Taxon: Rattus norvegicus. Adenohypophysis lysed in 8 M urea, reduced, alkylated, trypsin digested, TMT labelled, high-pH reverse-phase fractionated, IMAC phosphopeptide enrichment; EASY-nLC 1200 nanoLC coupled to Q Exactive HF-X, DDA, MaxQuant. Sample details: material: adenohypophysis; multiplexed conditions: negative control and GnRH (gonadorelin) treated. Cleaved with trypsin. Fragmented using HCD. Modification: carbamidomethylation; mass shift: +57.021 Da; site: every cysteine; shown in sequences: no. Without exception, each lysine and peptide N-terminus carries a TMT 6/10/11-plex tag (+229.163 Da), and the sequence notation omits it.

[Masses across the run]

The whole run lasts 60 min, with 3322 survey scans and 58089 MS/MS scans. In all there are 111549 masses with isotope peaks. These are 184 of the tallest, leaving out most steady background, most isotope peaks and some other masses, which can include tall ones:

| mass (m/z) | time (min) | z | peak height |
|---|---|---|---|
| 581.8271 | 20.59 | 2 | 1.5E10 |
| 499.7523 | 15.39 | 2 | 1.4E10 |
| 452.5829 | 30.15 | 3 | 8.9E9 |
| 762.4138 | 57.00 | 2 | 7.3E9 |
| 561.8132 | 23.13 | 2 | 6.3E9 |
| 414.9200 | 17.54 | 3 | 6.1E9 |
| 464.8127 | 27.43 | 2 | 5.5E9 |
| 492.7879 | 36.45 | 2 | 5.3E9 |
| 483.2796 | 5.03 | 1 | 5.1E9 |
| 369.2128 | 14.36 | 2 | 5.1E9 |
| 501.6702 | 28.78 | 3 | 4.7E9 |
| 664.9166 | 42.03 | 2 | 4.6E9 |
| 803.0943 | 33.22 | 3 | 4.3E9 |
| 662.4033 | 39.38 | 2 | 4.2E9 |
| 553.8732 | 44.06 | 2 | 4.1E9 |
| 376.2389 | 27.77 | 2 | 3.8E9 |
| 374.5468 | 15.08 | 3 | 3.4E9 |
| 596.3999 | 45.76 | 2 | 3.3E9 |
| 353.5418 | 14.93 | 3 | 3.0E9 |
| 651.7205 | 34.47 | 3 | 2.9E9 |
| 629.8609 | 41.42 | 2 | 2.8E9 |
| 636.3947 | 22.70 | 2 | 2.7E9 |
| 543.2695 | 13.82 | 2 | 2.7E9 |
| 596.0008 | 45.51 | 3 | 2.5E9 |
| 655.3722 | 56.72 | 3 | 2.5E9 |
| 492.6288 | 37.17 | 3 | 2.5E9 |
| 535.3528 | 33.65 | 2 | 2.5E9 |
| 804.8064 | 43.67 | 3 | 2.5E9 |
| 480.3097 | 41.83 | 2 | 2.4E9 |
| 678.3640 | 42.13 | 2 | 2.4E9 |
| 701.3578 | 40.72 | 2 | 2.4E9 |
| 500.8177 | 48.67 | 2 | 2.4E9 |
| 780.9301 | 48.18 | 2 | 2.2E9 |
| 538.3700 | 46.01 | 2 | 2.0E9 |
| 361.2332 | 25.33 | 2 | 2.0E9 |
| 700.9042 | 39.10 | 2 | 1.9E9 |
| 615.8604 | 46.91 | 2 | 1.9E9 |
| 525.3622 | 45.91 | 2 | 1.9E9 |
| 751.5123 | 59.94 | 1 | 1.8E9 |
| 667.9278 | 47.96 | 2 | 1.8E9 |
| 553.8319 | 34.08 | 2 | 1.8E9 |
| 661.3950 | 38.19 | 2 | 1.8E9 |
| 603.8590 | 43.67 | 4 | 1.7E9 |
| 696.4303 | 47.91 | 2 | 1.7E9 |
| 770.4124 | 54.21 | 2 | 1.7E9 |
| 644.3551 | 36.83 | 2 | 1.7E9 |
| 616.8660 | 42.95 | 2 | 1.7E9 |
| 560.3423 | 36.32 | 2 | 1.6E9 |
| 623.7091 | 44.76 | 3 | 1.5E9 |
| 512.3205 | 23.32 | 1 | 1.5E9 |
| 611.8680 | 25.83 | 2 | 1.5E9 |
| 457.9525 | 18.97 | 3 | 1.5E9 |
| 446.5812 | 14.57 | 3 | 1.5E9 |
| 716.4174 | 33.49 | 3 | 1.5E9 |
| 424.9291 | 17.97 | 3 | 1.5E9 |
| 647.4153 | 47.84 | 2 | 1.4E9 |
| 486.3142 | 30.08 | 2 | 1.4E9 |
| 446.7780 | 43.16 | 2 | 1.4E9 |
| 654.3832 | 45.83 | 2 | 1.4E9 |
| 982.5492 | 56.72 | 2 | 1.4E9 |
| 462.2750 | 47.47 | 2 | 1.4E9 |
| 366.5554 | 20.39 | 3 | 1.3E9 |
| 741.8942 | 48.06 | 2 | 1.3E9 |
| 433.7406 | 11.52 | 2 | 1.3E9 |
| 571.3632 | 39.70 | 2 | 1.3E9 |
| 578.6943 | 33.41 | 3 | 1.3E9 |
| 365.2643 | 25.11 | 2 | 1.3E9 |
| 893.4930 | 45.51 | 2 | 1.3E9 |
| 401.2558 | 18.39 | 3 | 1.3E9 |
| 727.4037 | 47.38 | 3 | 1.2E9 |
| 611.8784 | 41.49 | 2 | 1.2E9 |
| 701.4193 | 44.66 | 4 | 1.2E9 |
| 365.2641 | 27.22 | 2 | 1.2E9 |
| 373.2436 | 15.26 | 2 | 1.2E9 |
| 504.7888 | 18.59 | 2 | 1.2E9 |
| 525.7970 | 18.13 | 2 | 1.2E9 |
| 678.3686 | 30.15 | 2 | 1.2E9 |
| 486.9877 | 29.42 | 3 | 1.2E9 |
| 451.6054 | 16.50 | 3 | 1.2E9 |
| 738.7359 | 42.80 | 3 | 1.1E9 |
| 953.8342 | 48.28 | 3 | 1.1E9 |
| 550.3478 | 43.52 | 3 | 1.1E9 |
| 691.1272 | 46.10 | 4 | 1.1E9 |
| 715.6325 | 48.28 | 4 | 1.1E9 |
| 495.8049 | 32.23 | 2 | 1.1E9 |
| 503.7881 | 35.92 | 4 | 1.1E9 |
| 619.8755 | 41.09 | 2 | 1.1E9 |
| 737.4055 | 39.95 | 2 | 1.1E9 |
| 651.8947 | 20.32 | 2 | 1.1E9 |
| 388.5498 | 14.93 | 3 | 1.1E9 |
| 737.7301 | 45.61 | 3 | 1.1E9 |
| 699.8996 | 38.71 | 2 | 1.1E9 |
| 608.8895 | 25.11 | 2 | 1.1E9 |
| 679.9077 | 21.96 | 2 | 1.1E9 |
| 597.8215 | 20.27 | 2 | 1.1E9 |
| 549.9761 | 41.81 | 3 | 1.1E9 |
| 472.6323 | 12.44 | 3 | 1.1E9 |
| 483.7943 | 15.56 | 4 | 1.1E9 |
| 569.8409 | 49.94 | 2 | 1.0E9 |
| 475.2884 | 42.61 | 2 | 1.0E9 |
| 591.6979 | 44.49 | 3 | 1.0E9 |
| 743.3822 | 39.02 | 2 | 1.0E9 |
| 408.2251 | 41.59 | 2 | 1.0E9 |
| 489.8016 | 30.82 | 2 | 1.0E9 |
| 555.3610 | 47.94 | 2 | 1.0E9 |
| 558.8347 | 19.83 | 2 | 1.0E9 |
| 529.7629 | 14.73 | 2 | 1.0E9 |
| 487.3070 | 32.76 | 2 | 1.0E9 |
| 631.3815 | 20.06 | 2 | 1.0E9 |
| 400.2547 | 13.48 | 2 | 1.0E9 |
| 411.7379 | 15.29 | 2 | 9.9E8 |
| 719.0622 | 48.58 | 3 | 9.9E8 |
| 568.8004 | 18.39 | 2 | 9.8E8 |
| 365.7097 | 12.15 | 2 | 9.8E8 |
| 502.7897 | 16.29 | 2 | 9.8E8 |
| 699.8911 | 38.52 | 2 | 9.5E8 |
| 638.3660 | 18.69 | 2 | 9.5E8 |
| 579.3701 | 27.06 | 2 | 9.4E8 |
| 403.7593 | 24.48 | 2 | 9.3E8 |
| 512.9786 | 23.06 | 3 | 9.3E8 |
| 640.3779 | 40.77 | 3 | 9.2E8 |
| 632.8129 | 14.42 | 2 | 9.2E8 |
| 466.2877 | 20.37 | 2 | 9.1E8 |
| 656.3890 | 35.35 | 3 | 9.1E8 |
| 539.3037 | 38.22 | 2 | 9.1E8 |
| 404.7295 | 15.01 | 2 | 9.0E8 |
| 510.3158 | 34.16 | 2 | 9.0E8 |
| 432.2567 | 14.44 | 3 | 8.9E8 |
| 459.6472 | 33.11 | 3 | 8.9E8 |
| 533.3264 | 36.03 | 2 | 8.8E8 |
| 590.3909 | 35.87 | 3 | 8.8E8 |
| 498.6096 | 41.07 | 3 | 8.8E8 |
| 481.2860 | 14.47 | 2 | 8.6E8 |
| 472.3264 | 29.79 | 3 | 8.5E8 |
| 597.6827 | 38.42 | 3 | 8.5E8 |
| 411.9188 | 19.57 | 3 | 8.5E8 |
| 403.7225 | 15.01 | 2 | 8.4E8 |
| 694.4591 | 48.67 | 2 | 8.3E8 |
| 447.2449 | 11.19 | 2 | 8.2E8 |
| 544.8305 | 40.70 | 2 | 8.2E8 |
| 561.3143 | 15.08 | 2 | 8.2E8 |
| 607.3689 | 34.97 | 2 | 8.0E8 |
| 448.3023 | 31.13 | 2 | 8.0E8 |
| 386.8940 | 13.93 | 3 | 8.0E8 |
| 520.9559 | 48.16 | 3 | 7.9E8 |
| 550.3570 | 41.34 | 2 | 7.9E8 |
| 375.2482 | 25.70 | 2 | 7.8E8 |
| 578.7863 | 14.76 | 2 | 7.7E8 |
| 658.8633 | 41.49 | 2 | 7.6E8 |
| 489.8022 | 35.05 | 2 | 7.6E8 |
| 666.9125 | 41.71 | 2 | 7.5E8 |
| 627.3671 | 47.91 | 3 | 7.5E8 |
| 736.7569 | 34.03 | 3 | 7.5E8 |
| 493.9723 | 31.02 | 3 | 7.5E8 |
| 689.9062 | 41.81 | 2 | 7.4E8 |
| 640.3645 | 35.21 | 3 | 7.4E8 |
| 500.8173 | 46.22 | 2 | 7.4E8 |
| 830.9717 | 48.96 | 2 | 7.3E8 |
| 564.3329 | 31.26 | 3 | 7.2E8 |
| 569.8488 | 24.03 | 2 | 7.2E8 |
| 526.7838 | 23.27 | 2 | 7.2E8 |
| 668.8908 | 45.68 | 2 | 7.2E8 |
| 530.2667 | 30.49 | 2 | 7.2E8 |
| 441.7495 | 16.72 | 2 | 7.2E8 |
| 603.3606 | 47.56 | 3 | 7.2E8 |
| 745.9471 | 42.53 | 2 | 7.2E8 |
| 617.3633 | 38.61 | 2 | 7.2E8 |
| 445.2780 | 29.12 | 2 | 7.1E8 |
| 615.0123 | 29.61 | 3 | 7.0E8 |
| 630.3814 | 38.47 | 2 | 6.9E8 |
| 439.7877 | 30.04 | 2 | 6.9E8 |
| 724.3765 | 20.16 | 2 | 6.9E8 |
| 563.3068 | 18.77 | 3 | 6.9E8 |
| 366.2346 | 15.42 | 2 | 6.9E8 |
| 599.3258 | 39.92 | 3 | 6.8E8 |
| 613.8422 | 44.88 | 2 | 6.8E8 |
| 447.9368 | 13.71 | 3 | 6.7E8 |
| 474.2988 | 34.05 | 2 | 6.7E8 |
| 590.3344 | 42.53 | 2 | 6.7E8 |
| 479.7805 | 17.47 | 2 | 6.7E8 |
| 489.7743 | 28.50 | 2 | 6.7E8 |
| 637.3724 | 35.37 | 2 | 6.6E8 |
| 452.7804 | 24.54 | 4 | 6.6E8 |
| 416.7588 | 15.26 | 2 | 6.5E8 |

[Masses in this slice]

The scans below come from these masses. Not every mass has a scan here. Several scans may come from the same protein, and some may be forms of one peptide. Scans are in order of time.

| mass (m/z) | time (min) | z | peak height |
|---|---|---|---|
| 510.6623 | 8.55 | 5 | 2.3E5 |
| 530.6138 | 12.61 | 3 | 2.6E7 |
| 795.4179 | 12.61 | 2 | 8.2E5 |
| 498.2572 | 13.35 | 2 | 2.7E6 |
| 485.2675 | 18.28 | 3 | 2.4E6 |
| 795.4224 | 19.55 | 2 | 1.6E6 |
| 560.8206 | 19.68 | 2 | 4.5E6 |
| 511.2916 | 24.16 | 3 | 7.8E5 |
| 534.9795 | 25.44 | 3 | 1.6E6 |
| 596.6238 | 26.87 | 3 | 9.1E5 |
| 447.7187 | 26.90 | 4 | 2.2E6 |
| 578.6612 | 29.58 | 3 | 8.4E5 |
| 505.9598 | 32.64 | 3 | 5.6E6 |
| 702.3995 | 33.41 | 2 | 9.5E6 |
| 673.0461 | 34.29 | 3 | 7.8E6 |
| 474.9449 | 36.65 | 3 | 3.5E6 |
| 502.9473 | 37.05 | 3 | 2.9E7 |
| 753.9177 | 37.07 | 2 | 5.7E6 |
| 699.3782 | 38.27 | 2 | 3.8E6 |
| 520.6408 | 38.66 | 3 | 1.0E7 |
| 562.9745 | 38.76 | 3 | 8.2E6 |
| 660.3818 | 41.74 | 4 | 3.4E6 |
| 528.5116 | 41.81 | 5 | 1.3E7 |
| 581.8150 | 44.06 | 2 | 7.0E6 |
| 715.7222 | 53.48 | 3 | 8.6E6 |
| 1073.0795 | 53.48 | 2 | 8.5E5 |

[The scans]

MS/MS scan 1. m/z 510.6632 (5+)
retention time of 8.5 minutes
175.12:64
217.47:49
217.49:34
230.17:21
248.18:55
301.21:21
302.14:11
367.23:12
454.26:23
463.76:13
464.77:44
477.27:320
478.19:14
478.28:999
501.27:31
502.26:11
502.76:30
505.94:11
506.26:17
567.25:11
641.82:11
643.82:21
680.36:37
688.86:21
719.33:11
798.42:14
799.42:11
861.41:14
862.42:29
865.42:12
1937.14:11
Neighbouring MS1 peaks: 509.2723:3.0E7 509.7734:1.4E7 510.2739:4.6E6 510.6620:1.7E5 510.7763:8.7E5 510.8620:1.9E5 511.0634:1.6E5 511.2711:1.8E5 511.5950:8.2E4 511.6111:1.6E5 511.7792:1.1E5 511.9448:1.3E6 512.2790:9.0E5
Best match: unknown

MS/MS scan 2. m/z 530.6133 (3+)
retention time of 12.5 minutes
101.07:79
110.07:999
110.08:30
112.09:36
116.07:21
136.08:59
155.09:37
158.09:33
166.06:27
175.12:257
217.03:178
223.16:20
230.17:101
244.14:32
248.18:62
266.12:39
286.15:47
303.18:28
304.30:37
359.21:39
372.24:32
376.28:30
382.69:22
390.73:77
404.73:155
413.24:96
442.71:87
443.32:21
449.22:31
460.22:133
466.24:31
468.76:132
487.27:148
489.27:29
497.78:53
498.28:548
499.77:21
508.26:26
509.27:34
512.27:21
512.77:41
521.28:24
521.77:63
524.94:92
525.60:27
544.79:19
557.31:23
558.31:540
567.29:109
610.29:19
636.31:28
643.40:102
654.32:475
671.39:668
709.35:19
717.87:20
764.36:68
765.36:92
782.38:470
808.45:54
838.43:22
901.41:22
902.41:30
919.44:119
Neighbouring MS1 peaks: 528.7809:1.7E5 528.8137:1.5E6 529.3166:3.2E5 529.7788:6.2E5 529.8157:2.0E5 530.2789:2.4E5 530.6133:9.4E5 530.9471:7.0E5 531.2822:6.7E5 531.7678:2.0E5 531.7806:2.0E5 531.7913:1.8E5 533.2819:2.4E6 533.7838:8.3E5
Best match: EQALHQSTYQR
P(correct): 0.99
Fragment annotation: 101.07 is Q immonium | 110.07 is H immonium | 112.09 is R-NH3 immonium | 136.08 is Y immonium | 158.09 is y1-NH3 | 175.12 is y1 | 230.17 is cleaved tag | 266.12 is int HQ | 286.15 is y2-NH3 | 303.18 is y2 | 359.21 is b1 | 382.69 is y6-H2O++ | 404.73 is b5++ | 449.22 is y3-NH3 | 460.22 is y7++ | 466.24 is y3 | 468.76 is b6++ | 487.27 is b2 | 512.27 is b7++ | 524.94 is precursor-NH3+++ | 558.31 is b3 | 567.29 is y4 | 636.31 is y5-H2O | 643.40 is a4 | 654.32 is y5 | 671.39 is b4 | 764.36 is y6-H2O | 765.36 is y6-NH3 | 782.38 is y6 | 808.45 is b5 | 902.41 is y7-NH3 | 919.44 is y7

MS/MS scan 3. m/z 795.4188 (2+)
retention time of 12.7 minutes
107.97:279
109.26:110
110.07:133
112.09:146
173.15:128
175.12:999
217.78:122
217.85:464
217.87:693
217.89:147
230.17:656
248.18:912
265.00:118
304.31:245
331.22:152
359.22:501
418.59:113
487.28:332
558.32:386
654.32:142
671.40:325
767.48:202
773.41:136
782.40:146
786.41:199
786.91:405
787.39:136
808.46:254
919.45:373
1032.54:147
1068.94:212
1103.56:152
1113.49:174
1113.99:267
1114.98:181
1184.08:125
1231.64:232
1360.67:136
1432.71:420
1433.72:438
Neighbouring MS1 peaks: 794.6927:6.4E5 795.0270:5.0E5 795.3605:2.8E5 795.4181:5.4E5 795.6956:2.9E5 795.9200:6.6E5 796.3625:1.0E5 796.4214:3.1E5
Same neutral mass as scan 2, in a different charge state and at about the same time. The peaks in common include scan 2's b2, b3, b4, b5, y1, y5, y6 and y7.
Best match: EQALHQSTYQR
P(correct): 0.99
Fragment annotation: 110.07 is H immonium | 112.09 is R-NH3 immonium | 175.12 is y1 | 331.22 is a1 | 359.22 is b1 | 487.28 is b2 | 558.32 is b3 | 654.32 is y5 | 671.40 is b4 | 782.40 is y6 | 786.41 is precursor-H2O++ | 786.91 is precursor-NH3++ | 808.46 is b5 | 919.45 is y7 | 1032.54 is y8 | 1103.56 is y9 | 1231.64 is y10

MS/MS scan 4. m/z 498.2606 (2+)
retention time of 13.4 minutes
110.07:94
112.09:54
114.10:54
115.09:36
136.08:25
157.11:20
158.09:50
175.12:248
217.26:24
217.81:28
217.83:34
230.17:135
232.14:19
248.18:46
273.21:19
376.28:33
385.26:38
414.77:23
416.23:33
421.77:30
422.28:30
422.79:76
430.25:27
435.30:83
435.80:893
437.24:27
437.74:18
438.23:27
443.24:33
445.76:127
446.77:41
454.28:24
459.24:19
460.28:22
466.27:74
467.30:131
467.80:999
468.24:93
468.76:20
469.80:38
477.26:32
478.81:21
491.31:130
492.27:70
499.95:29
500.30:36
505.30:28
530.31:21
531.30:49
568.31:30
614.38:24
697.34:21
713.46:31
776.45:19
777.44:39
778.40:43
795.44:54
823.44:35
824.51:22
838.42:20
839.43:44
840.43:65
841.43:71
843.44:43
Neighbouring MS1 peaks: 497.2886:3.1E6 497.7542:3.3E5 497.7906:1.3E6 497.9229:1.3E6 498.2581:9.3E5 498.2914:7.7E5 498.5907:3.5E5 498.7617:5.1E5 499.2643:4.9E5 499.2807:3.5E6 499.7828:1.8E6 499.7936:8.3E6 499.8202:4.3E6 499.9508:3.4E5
Best match: none found

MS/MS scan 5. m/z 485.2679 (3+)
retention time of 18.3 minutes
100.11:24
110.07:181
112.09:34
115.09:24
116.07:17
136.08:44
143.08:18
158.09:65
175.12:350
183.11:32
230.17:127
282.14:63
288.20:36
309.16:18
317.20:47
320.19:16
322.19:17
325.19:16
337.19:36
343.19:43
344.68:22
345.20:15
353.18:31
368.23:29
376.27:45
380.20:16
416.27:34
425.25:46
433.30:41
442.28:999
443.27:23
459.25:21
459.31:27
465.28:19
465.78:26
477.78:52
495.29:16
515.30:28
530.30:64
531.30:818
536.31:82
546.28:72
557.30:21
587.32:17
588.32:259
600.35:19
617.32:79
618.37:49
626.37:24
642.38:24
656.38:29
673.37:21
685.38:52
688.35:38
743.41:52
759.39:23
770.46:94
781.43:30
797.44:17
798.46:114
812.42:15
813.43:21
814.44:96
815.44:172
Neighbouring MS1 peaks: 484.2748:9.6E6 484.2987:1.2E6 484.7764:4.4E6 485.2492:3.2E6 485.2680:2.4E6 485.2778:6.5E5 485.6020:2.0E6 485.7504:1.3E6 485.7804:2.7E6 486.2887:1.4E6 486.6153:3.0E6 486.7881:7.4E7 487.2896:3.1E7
Best match: STLSYHCK
P(correct): 0.90
Fragment annotation: 110.07 is H immonium | 136.08 is Y immonium | 230.17 is cleaved tag | 317.20 is b1 | 337.19 is y3++ | 376.27 is y1 | 536.31 is y2 | 600.35 is b4-H2O | 618.37 is b4 | 673.37 is y3 | 781.43 is b5

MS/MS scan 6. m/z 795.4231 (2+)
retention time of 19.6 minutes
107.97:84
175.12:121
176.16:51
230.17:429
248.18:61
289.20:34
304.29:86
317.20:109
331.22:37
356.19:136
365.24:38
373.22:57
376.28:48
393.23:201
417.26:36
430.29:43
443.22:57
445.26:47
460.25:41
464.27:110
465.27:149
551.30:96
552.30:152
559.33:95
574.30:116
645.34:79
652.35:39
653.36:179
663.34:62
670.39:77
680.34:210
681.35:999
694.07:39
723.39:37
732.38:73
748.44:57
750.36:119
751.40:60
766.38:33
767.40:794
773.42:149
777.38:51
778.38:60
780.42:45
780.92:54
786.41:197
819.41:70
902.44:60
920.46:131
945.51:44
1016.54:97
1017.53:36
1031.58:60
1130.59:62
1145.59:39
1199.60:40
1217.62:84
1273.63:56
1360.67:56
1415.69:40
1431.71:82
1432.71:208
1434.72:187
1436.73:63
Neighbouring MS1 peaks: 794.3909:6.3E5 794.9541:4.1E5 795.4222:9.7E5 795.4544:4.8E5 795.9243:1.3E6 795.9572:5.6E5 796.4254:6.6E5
Best match: SGAQ(deam)ASSTPLSPTR
P(correct): 0.99
Fragment annotation: 175.12 is y1 | 230.17 is cleaved tag | 289.20 is a1 | 317.20 is b1 | 356.19 is y3-NH3 | 373.22 is y3 | 417.26 is a3 | 443.22 is y4-NH3 | 445.26 is b3 | 460.25 is y4 | 574.30 is b4 | 645.34 is b5 | 653.36 is y6-NH3 | 670.39 is y6 | 732.38 is b6 | 786.41 is precursor-H2O++ | 819.41 is b7 | 902.44 is b8-H2O | 920.46 is b8 | 945.51 is y9 | 1016.54 is y10 | 1130.59 is b10 | 1145.59 is y11 | 1199.60 is b11-H2O | 1217.62 is b11 | 1273.63 is y13

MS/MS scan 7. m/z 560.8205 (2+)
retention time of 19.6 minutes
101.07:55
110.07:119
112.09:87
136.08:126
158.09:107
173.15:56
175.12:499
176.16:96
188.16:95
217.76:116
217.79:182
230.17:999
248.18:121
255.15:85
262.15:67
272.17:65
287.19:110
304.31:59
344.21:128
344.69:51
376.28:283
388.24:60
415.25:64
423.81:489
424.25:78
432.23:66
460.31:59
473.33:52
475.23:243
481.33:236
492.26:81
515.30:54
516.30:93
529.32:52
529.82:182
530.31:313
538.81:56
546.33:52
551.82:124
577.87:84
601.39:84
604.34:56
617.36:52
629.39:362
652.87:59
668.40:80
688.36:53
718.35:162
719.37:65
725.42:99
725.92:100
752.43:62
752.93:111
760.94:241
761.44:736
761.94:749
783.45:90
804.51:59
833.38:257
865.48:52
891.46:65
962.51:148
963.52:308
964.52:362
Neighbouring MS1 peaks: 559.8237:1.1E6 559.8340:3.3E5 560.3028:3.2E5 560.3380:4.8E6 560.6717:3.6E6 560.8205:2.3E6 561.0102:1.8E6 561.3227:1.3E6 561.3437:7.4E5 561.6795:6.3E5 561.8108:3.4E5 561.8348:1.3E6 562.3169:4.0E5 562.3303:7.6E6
Best match: GTAAVPGYR
P(correct): 0.99
Fragment annotation: 112.09 is R-NH3 immonium | 136.08 is Y immonium | 158.09 is y1-NH3 | 175.12 is y1 | 230.17 is cleaved tag | 287.19 is b1 | 388.24 is b2 | 475.23 is y4-NH3 | 492.26 is y4 | 530.31 is b4 | 551.82 is precursor-H2O++ | 601.39 is a5 | 629.39 is b5 | 783.45 is b7

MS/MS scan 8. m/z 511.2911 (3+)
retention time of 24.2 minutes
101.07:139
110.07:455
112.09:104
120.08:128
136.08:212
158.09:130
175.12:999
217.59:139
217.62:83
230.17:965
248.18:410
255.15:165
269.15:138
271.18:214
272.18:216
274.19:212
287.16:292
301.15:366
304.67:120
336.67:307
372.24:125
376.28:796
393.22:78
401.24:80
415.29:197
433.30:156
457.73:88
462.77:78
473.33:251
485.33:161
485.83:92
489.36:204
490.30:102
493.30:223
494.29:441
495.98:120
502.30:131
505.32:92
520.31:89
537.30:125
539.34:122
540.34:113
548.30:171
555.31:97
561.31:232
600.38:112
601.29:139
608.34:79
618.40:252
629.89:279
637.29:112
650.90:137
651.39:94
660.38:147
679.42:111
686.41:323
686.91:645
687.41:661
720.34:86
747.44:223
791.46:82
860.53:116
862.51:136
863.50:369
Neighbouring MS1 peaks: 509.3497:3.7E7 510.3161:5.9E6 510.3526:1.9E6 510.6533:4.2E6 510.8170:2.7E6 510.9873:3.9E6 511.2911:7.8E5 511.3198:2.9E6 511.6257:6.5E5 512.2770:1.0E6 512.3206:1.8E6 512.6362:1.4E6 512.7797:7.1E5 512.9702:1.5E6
Best match: M(ox)SHALEEIK
P(correct): 0.99
Fragment annotation: 110.07 is H immonium | 230.17 is cleaved tag | 301.15 is b3++ | 336.67 is b4++ | 376.28 is y1 | 393.22 is b5++ | 457.73 is b6++ | 489.36 is y2 | 537.30 is b3-CH4SO | 601.29 is b3 | 618.40 is y3 | 747.44 is y4 | 860.53 is y5

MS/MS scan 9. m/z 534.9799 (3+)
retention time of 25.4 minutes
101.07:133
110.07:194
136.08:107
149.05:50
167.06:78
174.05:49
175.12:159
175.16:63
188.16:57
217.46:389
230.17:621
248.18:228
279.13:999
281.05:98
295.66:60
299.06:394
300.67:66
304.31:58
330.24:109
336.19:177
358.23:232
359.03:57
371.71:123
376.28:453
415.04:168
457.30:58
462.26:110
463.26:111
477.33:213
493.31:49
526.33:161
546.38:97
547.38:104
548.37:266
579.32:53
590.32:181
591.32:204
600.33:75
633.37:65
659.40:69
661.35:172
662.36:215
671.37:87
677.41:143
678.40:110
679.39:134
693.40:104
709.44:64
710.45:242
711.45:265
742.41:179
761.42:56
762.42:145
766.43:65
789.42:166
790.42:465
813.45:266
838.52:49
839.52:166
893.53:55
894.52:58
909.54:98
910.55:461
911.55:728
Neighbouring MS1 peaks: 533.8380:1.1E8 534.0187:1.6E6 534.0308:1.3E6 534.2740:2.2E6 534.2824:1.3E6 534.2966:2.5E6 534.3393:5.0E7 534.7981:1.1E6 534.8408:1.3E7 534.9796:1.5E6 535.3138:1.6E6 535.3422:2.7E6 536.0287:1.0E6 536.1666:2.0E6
Best match: NQQAAALEATK
P(correct): 0.99
Fragment annotation: 101.07 is Q immonium | 230.17 is cleaved tag | 376.28 is y1 | 477.33 is y2 | 493.31 is y8-H2O++ | 548.37 is y3 | 600.33 is b3 | 659.40 is y4-H2O | 671.37 is b4 | 677.41 is y4 | 742.41 is b5 | 813.45 is b6

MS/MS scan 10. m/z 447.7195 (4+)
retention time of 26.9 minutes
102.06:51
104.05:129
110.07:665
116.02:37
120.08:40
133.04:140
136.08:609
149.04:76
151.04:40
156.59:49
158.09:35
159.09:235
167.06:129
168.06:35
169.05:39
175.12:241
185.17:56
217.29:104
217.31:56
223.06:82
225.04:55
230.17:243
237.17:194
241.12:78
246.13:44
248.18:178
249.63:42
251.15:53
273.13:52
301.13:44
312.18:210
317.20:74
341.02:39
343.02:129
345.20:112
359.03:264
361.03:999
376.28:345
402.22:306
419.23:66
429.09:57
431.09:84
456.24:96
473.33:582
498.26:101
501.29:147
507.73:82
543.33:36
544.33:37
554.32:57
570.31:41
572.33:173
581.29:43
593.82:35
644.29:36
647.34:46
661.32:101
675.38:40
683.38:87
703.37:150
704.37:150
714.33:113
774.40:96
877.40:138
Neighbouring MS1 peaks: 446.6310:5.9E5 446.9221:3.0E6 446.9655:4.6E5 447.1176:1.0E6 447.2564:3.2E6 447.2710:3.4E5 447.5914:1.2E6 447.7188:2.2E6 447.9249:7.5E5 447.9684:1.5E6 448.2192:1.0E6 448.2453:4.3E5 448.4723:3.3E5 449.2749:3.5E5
Best match: N(deam)GVCLHYSEWHR
P(correct): 0.99
Fragment annotation: 102.06 is E immonium | 110.07 is H immonium | 133.04 is C(cam) immonium | 136.08 is Y immonium | 156.59 is y2++ | 158.09 is y1-NH3 | 159.09 is W immonium | 175.12 is y1 | 230.17 is cleaved tag | 241.12 is y3-NH3++ | 249.63 is y3++ | 251.15 is int LH | 273.13 is int HY-CO | 301.13 is int HY | 312.18 is y2 | 317.20 is a1 | 345.20 is b1 | 402.22 is b2 | 456.24 is b6++ | 498.26 is y3 | 501.29 is b3 | 507.73 is y7++ | 581.29 is b8++ | 644.29 is y9++ | 661.32 is b4 | 714.33 is y5 | 774.40 is b5 | 877.40 is y6

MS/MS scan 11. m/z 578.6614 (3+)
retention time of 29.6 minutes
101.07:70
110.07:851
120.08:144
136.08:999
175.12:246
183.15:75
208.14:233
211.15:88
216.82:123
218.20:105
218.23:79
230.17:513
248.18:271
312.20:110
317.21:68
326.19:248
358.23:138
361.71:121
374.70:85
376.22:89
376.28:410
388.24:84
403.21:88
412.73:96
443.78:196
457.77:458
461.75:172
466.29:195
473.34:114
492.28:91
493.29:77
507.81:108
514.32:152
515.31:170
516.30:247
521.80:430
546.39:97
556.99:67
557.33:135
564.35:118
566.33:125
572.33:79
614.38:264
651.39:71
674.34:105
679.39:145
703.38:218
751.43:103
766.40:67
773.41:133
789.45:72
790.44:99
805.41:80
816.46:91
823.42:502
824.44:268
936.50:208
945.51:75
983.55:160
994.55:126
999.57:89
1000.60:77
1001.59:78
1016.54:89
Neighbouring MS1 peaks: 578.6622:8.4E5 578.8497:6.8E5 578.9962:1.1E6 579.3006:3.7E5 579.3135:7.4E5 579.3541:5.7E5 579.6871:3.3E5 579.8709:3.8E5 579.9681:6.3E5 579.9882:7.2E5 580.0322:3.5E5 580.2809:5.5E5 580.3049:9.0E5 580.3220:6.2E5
Best match: GVEVHPLVFHTNR
P(correct): 0.60
Fragment annotation: 110.07 is H immonium | 120.08 is F immonium | 175.12 is y1 | 230.17 is cleaved tag | 376.22 is b5++ | 492.28 is y8++ | 515.31 is b3 | 614.38 is b4 | 674.34 is y5 | 751.43 is b5 | 773.41 is y6 | 983.55 is y8

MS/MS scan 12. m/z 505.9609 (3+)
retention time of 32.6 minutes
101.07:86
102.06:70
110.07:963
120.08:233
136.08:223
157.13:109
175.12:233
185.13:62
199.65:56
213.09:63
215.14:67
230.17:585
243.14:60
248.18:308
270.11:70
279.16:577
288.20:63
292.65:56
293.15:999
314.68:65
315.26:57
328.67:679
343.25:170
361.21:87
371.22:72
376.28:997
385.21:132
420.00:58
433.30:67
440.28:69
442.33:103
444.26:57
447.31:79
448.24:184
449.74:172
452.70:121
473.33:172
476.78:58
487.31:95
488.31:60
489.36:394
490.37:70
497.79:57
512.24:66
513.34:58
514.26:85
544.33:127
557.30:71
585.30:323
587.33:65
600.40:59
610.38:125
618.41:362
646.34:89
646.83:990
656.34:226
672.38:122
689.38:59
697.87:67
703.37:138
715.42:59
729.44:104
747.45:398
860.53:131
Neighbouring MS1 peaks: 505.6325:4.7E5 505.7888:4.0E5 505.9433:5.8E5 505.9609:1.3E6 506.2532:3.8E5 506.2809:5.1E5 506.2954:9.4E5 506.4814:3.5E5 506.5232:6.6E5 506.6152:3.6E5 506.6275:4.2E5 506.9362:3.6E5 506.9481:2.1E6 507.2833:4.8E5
Relative to scan 8, the neutral mass is about 15.99 Da lighter. Recurring here: that scan's y1, y2, y3, y4 and y5. Shifted by that mass, divided by the ion's charge: that scan's b3 to 585.30, b3++ to 293.15, b4++ to 328.67, b5++ to 385.21, b6++ to 449.74.
Best match: MSHALEEIK
P(correct): 0.99
Fragment annotation: 102.06 is E immonium | 110.07 is H immonium | 157.13 is int AL-CO | 185.13 is int AL | 215.14 is int LE-CO | 230.17 is cleaved tag | 243.14 is int LE | 293.15 is b3++ | 328.67 is b4++ | 361.21 is b1 | 376.28 is y1 | 385.21 is b5++ | 448.24 is b2 | 449.74 is b6++ | 489.36 is y2 | 514.26 is b7++ | 557.30 is a3 | 585.30 is b3 | 600.40 is y3-H2O | 618.41 is y3 | 656.34 is b4 | 729.44 is y4-H2O | 747.45 is y4 | 860.53 is y5

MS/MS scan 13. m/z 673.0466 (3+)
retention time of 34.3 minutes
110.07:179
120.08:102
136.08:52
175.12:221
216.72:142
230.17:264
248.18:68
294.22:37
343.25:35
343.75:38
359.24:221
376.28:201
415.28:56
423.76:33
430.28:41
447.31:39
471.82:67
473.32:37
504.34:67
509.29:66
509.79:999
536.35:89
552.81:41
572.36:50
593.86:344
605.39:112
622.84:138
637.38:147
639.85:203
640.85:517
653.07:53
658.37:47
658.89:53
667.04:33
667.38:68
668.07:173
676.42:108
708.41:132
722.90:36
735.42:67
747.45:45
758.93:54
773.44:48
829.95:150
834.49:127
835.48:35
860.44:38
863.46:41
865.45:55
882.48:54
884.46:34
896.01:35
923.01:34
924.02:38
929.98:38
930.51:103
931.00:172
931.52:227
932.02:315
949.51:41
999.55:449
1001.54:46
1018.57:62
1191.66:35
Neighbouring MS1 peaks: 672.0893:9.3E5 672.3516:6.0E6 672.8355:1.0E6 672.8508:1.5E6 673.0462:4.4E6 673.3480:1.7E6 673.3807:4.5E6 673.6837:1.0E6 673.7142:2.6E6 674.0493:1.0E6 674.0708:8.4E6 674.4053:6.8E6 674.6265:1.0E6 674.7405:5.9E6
Best match: KVCGDPEVTVDALR
P(correct): 0.99
Fragment annotation: 175.12 is y1 | 230.17 is cleaved tag | 294.22 is b1++ | 343.75 is b2++ | 359.24 is y3 | 423.76 is b3++ | 509.79 is b5++ | 622.84 is b7++ | 667.04 is precursor-H2O+++ | 667.38 is precursor-NH3+++ | 722.90 is b9++ | 773.44 is y7 | 829.95 is b11++ | 865.45 is b12++ | 999.55 is y9 | 1001.54 is b5-NH3 | 1018.57 is b5

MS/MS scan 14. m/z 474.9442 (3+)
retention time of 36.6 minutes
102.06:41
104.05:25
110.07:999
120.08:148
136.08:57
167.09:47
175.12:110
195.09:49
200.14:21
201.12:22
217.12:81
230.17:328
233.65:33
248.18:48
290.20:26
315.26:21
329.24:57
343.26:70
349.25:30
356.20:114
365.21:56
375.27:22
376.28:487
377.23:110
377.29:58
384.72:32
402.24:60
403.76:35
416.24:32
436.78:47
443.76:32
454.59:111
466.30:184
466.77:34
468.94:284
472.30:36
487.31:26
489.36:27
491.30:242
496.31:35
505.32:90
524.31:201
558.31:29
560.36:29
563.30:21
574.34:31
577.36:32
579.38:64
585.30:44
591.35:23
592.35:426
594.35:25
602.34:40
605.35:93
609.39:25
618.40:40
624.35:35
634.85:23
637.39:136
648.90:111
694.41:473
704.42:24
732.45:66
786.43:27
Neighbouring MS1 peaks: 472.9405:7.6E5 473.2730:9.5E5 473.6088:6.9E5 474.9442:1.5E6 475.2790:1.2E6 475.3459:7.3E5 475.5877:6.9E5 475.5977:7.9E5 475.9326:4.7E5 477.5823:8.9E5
Best match: FFLGHTDK
P(correct): 0.99
Fragment annotation: 110.07 is H immonium | 120.08 is F immonium | 167.09 is int GH-CO | 195.09 is int GH | 230.17 is cleaved tag | 349.25 is a1 | 356.20 is y4-H2O++ | 365.21 is y4++ | 376.28 is y1 | 384.72 is y5-H2O++ | 416.24 is b5++ | 466.77 is b6++ | 468.94 is precursor-H2O+++ | 491.30 is y2 | 496.31 is a2 | 524.31 is b2 | 574.34 is y3-H2O | 592.35 is y3 | 637.39 is b3 | 694.41 is b4 | 786.43 is y5

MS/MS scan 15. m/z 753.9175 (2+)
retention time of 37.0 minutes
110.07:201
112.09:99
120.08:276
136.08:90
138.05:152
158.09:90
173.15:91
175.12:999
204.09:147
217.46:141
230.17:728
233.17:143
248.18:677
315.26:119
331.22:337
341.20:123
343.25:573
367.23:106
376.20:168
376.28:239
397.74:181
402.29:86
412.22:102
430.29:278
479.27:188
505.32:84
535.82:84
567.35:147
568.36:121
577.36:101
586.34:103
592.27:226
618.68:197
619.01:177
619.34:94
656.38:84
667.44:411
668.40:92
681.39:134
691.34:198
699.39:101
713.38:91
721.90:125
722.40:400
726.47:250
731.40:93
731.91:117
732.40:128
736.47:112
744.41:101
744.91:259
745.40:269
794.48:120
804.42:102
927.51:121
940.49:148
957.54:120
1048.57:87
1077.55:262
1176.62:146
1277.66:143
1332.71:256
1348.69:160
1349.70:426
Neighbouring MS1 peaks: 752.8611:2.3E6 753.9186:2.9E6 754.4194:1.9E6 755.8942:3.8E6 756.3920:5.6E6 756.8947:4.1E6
Best match: TVHNLYLFDR
P(correct): 0.99
Fragment annotation: 110.07 is H immonium | 112.09 is R-NH3 immonium | 120.08 is F immonium | 136.08 is Y immonium | 158.09 is y1-NH3 | 175.12 is y1 | 230.17 is cleaved tag | 331.22 is b1 | 397.74 is b5++ | 402.29 is a2 | 430.29 is b2 | 479.27 is b6++ | 535.82 is b7++ | 567.35 is b3 | 681.39 is b4 | 744.91 is precursor-H2O++ | 745.40 is precursor-NH3++ | 794.48 is b5 | 940.49 is y7 | 957.54 is b6 | 1077.55 is y8 | 1176.62 is y9 | 1332.71 is b9

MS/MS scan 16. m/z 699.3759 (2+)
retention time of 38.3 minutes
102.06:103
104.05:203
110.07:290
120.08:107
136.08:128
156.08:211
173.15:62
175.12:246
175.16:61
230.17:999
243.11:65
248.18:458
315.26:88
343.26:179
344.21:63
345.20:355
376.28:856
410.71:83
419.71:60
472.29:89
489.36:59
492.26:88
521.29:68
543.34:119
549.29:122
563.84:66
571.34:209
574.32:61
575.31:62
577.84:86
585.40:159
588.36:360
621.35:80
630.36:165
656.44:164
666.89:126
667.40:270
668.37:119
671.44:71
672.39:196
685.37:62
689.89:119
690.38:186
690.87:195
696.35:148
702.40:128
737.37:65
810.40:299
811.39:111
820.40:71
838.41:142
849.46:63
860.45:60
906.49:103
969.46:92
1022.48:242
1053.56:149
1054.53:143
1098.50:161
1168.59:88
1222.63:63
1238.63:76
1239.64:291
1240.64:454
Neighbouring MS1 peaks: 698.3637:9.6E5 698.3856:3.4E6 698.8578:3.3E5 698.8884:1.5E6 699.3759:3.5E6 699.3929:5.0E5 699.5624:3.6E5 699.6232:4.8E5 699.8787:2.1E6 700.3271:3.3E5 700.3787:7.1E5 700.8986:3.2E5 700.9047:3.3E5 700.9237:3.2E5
Best match: DFGFNPDK
P(correct): 0.99
Fragment annotation: 120.08 is F immonium | 230.17 is cleaved tag | 345.20 is b1 | 376.28 is y1 | 492.26 is b2 | 521.29 is a3 | 549.29 is b3 | 588.36 is y3 | 668.37 is a4 | 685.37 is y4-NH3 | 690.38 is precursor-H2O++ | 690.87 is precursor-NH3++ | 696.35 is b4 | 702.40 is y4 | 810.40 is b5 | 906.49 is y6 | 1022.48 is b7 | 1053.56 is y7

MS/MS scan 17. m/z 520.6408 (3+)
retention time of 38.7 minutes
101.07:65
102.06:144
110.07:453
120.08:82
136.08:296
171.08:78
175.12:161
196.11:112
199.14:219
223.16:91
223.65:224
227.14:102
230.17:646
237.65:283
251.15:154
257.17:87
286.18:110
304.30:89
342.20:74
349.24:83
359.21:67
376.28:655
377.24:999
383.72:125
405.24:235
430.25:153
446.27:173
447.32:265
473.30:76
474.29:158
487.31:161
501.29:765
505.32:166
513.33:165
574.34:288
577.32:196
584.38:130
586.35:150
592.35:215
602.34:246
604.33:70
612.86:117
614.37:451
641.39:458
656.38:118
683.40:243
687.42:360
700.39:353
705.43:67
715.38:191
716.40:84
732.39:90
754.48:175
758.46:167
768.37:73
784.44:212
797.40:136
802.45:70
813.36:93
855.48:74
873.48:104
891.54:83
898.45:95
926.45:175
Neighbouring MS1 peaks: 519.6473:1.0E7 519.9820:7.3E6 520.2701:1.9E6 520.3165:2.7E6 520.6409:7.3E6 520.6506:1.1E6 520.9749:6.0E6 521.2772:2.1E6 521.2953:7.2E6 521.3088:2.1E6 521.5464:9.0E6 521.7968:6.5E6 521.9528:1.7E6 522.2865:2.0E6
Best match: EAALSTALS(-h2o)EK
P(correct): 0.80
Fragment annotation: 102.06 is E immonium | 230.17 is cleaved tag | 286.18 is int TAL | 359.21 is b1 | 376.28 is y1 | 430.25 is b2 | 473.30 is a3 | 487.31 is y2-H2O | 501.29 is b3 | 505.32 is y2 | 574.34 is y3 | 592.35 is y10-H2O++ | 614.37 is b4 | 683.40 is b5-H2O | 687.42 is y4 | 758.46 is y5 | 784.44 is b6-H2O | 802.45 is b6 | 855.48 is b7-H2O | 873.48 is b7

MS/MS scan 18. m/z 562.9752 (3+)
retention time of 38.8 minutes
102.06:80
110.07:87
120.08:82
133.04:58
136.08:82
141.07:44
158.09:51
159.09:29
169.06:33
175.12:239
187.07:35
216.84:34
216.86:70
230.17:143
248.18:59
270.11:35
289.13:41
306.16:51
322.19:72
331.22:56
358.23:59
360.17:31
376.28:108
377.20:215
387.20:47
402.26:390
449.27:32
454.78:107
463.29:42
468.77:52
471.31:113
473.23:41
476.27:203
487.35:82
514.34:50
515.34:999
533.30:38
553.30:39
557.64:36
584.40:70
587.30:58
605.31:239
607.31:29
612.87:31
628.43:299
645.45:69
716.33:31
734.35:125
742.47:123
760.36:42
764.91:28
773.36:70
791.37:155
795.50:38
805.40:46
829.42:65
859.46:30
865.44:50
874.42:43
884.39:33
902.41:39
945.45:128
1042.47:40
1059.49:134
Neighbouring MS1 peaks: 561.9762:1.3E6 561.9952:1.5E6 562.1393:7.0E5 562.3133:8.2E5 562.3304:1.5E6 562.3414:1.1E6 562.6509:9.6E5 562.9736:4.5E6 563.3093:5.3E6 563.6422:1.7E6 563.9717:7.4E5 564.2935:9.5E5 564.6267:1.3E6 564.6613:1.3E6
Best match: TALINAT(-h2o)GEEVAMR
P(correct): 0.85
Fragment annotation: 102.06 is E immonium | 141.07 is int T(-h2o)G | 158.09 is y1-NH3 | 169.06 is int GE-H2O | 175.12 is y1 | 187.07 is int GE | 230.17 is cleaved tag | 270.11 is int T(-h2o)GE | 289.13 is y2-NH3 | 306.16 is y2 | 331.22 is b1 | 360.17 is y3-NH3 | 377.20 is y3 | 402.26 is b2 | 473.23 is y9++ | 476.27 is y4 | 487.35 is a3 | 515.34 is b3 | 587.30 is y5-H2O | 605.31 is y5 | 628.43 is b4 | 716.33 is y6-H2O | 734.35 is y6 | 742.47 is b5 | 773.36 is y7-H2O | 791.37 is y7 | 795.50 is b6-H2O | 874.42 is y8 | 945.45 is y9 | 1042.47 is y10-NH3 | 1059.49 is y10

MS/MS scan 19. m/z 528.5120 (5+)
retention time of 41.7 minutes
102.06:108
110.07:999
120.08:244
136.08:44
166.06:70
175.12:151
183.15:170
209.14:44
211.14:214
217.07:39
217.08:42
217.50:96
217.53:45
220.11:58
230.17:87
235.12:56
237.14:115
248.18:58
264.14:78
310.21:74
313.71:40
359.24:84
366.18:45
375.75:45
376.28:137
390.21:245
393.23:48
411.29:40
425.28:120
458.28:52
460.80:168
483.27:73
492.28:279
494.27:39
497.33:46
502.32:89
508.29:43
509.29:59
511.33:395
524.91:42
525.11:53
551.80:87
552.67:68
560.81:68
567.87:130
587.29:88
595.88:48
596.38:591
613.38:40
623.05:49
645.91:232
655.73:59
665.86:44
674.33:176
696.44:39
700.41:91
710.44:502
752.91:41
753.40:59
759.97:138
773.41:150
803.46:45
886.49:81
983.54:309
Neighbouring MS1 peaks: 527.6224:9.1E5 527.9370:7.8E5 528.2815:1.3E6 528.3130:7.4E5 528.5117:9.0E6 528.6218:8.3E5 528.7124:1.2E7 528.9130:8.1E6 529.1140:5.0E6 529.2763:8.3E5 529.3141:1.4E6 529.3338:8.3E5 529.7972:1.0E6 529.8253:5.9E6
Best match: KYVATLGVEVHPLVFHTNR
P(correct): 0.99
Fragment annotation: 102.06 is E immonium | 110.07 is H immonium | 120.08 is F immonium | 136.08 is Y immonium | 175.12 is y1 | 183.15 is int PL-CO | 209.14 is int VH-CO | 211.14 is int PL | 230.17 is cleaved tag | 235.12 is int HP | 237.14 is int VH | 264.14 is y4++ | 310.21 is int PLV | 366.18 is int EVH | 375.75 is b2++ | 390.21 is y3 | 425.28 is b3++ | 460.80 is b4++ | 483.27 is y12+++ | 492.28 is y8++ | 502.32 is b5-H2O++ | 511.33 is b5++ | 524.91 is precursor-H2O^5 | 525.11 is precursor-NH3^5 | 551.80 is y9-H2O++ | 552.67 is b11+++ | 560.81 is y9++ | 567.87 is b6++ | 596.38 is b7++ | 645.91 is b8++ | 655.73 is b14+++ | 665.86 is y11-H2O++ | 674.33 is y5 | 710.44 is b9++ | 752.91 is y13++ | 759.97 is b10++ | 773.41 is y6 | 886.49 is y7 | 983.54 is y8

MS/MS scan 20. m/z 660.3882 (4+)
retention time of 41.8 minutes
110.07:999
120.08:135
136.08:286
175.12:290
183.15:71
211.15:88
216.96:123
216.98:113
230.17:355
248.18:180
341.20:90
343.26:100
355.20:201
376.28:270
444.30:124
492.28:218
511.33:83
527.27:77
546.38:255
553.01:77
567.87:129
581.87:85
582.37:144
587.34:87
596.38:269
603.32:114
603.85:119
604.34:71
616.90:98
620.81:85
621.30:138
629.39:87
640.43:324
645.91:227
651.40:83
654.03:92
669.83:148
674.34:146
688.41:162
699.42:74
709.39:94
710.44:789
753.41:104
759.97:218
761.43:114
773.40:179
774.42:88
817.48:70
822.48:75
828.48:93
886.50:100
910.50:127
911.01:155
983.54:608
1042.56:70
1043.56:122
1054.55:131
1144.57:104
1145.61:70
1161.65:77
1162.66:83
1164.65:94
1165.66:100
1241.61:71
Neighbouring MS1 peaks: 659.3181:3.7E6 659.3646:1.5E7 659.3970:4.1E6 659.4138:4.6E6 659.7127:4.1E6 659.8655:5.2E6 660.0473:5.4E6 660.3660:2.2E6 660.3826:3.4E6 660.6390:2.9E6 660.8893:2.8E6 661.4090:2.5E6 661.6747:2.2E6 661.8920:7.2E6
Same neutral mass as scan 19, in a different charge state and at about the same time. The peaks in common include scan 19's b9++, b10++, y1, y5, y6, y7, y8 and y8++.
Best match: KYVATLGVEVHPLVFHTNR
P(correct): 0.99
Fragment annotation: 110.07 is H immonium | 120.08 is F immonium | 136.08 is Y immonium | 175.12 is y1 | 183.15 is int PL-CO | 211.15 is int PL | 230.17 is cleaved tag | 492.28 is y8++ | 511.33 is b5++ | 527.27 is y4 | 567.87 is b6++ | 596.38 is b7++ | 645.91 is b8++ | 674.34 is y5 | 710.44 is b9++ | 759.97 is b10++ | 773.40 is y6 | 886.50 is y7 | 983.54 is y8

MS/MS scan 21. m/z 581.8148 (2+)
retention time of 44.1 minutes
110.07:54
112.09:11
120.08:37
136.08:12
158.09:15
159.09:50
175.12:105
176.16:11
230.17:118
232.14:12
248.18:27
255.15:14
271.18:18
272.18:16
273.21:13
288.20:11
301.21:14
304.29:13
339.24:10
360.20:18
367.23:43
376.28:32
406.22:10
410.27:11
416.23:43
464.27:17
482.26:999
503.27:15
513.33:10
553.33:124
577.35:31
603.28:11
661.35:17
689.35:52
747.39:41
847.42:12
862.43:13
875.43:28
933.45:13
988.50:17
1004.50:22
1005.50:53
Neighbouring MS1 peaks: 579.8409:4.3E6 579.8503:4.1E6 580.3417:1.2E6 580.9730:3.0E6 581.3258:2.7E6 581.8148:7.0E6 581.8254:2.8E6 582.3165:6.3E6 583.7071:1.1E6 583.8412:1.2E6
Best match: AN(deam)SWWLR
P(correct): 0.99
Fragment annotation: 112.09 is R-NH3 immonium | 158.09 is y1-NH3 | 159.09 is W immonium | 175.12 is y1 | 230.17 is cleaved tag | 271.18 is y2-NH3 | 273.21 is a1 | 288.20 is y2 | 301.21 is b1 | 416.23 is b2 | 503.27 is b3 | 661.35 is a4 | 689.35 is b4 | 747.39 is y5 | 862.43 is y6 | 875.43 is b5 | 988.50 is b6

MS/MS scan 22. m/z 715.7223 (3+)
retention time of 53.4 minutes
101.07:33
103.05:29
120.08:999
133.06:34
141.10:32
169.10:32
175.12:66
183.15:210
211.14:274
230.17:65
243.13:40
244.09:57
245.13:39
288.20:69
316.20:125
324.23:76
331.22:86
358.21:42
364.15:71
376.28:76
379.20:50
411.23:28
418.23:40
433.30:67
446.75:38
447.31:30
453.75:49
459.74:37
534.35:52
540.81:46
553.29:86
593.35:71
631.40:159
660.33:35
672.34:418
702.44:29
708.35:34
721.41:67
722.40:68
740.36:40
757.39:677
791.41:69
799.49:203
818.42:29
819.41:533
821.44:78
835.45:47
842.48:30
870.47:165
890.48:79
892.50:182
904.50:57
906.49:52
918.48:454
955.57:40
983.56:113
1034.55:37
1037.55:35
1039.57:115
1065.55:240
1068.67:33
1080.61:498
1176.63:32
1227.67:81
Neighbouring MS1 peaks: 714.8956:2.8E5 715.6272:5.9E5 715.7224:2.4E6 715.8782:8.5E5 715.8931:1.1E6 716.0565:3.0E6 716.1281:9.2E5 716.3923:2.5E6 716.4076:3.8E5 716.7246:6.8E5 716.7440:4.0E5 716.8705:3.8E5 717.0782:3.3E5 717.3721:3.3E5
Best match: TPEDFVFPLLPNEELR
P(correct): 0.99
Fragment annotation: 120.08 is F immonium | 175.12 is y1 | 183.15 is int PL-CO | 211.14 is int PL | 230.17 is cleaved tag | 243.13 is int EL | 244.09 is int NE | 245.13 is int FP | 288.20 is y2 | 324.23 is int PLL | 331.22 is b1 | 358.21 is int FPL | 379.20 is y6++ | 540.81 is y9++ | 660.33 is y5 | 672.34 is b4 | 740.36 is y6-NH3 | 757.39 is y6 | 791.41 is a5 | 819.41 is b5 | 870.47 is y7 | 890.48 is a6 | 918.48 is b6 | 983.56 is y8 | 1037.55 is a7 | 1065.55 is b7 | 1080.61 is y9 | 1227.67 is y10
Apparently also in the isolation window: YSIQNAQAAFCFSETIPAPTGK, charge 4, m/z 715.63; its peaks: 376.28 is y1 | 433.30 is y2 | 534.35 is y3 | 593.35 is b3 | 631.40 is y4 | 702.44 is y5 | 721.41 is b4 | 799.49 is y6 | 835.45 is b5 | 906.49 is b6 | 1034.55 is b7 | 1176.63 is b9

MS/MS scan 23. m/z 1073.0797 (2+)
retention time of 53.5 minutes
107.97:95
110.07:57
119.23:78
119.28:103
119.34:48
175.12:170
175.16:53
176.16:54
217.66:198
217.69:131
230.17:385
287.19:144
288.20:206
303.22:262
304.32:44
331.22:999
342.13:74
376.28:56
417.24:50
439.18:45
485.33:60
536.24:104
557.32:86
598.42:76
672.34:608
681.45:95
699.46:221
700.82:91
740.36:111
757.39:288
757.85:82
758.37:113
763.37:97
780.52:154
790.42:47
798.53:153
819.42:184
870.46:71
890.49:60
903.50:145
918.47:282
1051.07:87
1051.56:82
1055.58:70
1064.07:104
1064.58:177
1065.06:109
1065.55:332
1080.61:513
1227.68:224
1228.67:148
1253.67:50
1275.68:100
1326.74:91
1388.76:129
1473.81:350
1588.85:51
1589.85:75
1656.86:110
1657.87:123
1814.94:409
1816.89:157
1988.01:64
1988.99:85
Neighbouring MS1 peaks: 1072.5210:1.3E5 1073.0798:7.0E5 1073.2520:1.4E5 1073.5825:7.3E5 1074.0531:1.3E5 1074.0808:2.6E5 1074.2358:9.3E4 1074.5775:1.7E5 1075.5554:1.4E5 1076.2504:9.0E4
Same neutral mass as scan 22, at another charge and at about the same time. Recurring here: scan 22's b6, b7, y1, y2, y6, y7, y9 and y10.
Best match: TPEDFVFPLLPNEELR
P(correct): 0.99
Fragment annotation: 175.12 is y1 | 230.17 is cleaved tag | 288.20 is y2 | 303.22 is a1 | 331.22 is b1 | 342.13 is int PED | 417.24 is y3 | 557.32 is b3 | 672.34 is b4 | 740.36 is y6-NH3 | 757.39 is y6 | 819.42 is b5 | 870.46 is y7 | 890.49 is a6 | 918.47 is b6 | 1064.07 is precursor-H2O++ | 1065.55 is b7 | 1080.61 is y9 | 1227.68 is y10 | 1275.68 is b9 | 1326.74 is y11 | 1388.76 is b10 | 1473.81 is y12 | 1588.85 is y13 | 1589.85 is y13 13C | 1814.94 is y15
Apparently also in the isolation window: AAILTVPPPEDVQPSAQQLELLELEMR, charge 3, m/z 1072.92; its peaks: 485.33 is b3 | 598.42 is b4 | 699.46 is b5 | 798.53 is b6 | 903.50 is y7 | 1656.86 is y14

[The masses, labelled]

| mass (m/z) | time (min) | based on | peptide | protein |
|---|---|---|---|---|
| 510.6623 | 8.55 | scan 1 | unlabelled | - |
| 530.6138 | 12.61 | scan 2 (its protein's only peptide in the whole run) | EQALHQSTYQR | Slc7a14 (rests on one peptide) |
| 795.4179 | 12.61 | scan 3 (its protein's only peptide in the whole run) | EQALHQSTYQR | Slc7a14 (rests on one peptide) |
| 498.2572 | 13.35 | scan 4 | unlabelled | - |
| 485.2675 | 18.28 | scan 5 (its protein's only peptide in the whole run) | STLSYHCK | Rbck1 (rests on one peptide) |
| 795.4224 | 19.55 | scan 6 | SGAQ(deam)ASSTPLSPTR | Lmna |
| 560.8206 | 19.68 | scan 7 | GTAAVPGYR | Khdrbs2 |
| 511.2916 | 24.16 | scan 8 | M(ox)SHALEEIK | Khdrbs2 |
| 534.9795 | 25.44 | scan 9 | NQQAAALEATK | Rnf213 |
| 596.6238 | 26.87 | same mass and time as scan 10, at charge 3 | N(deam)GVCLHYSEWHR | Trappc1 |
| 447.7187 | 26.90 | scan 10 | N(deam)GVCLHYSEWHR | Trappc1 |
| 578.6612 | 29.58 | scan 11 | GVEVHPLVFHTNR (uncertain) | Ran, if the peptide is right |
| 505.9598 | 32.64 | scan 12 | MSHALEEIK | Khdrbs2 |
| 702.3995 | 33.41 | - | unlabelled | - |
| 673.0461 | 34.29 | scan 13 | KVCGDPEVTVDALR | Hectd3 |
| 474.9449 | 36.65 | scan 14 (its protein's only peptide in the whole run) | FFLGHTDK | Similar to mKIAA1924 protein (Predicted), isoform CRA_a (A6HD69) (rests on one peptide) |
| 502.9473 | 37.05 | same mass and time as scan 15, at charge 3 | TVHNLYLFDR | Trappc1 |
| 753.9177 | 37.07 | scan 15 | TVHNLYLFDR | Trappc1 |
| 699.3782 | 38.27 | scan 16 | DFGFNPDK | Rnf213 |
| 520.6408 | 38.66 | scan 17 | EAALSTALS(-h2o)EK (uncertain) | Lmna, if the peptide is right |
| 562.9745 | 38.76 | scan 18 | TALINAT(-h2o)GEEVAMR | Lmna |
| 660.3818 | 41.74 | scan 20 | KYVATLGVEVHPLVFHTNR | Ran |
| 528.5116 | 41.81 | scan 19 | KYVATLGVEVHPLVFHTNR | Ran |
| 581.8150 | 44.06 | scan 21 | AN(deam)SWWLR | Atic |
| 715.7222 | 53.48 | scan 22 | TPEDFVFPLLPNEELR | Arih2 |
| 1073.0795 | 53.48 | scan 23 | TPEDFVFPLLPNEELR | Arih2 |

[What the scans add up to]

- Scans 6 and 18: 2 peptides of Prelamin-A/C (Lmna, P48679). These scans cover residues 12-25 and 528-541 of its 665 residues. Scan 17 may belong here too.
- Scans 7, 8 and 12: 2 peptides of KH domain-containing, RNA-binding, signal transduction-associated protein 2 (Khdrbs2, Q920F3). These scans cover residues 148-156 and 249-257 of its 349 residues.
- Scans 9 and 16: 2 peptides of Ring finger protein 213 (Rnf213, A0A8I6AKP6). These scans cover residues 338-348 and 368-375 of its 5158 residues.
- Scans 10 and 15: 2 peptides of Trafficking protein particle complex subunit 1 (Trappc1, Q2KMM2). These scans cover residues 2-23 of its 145 residues.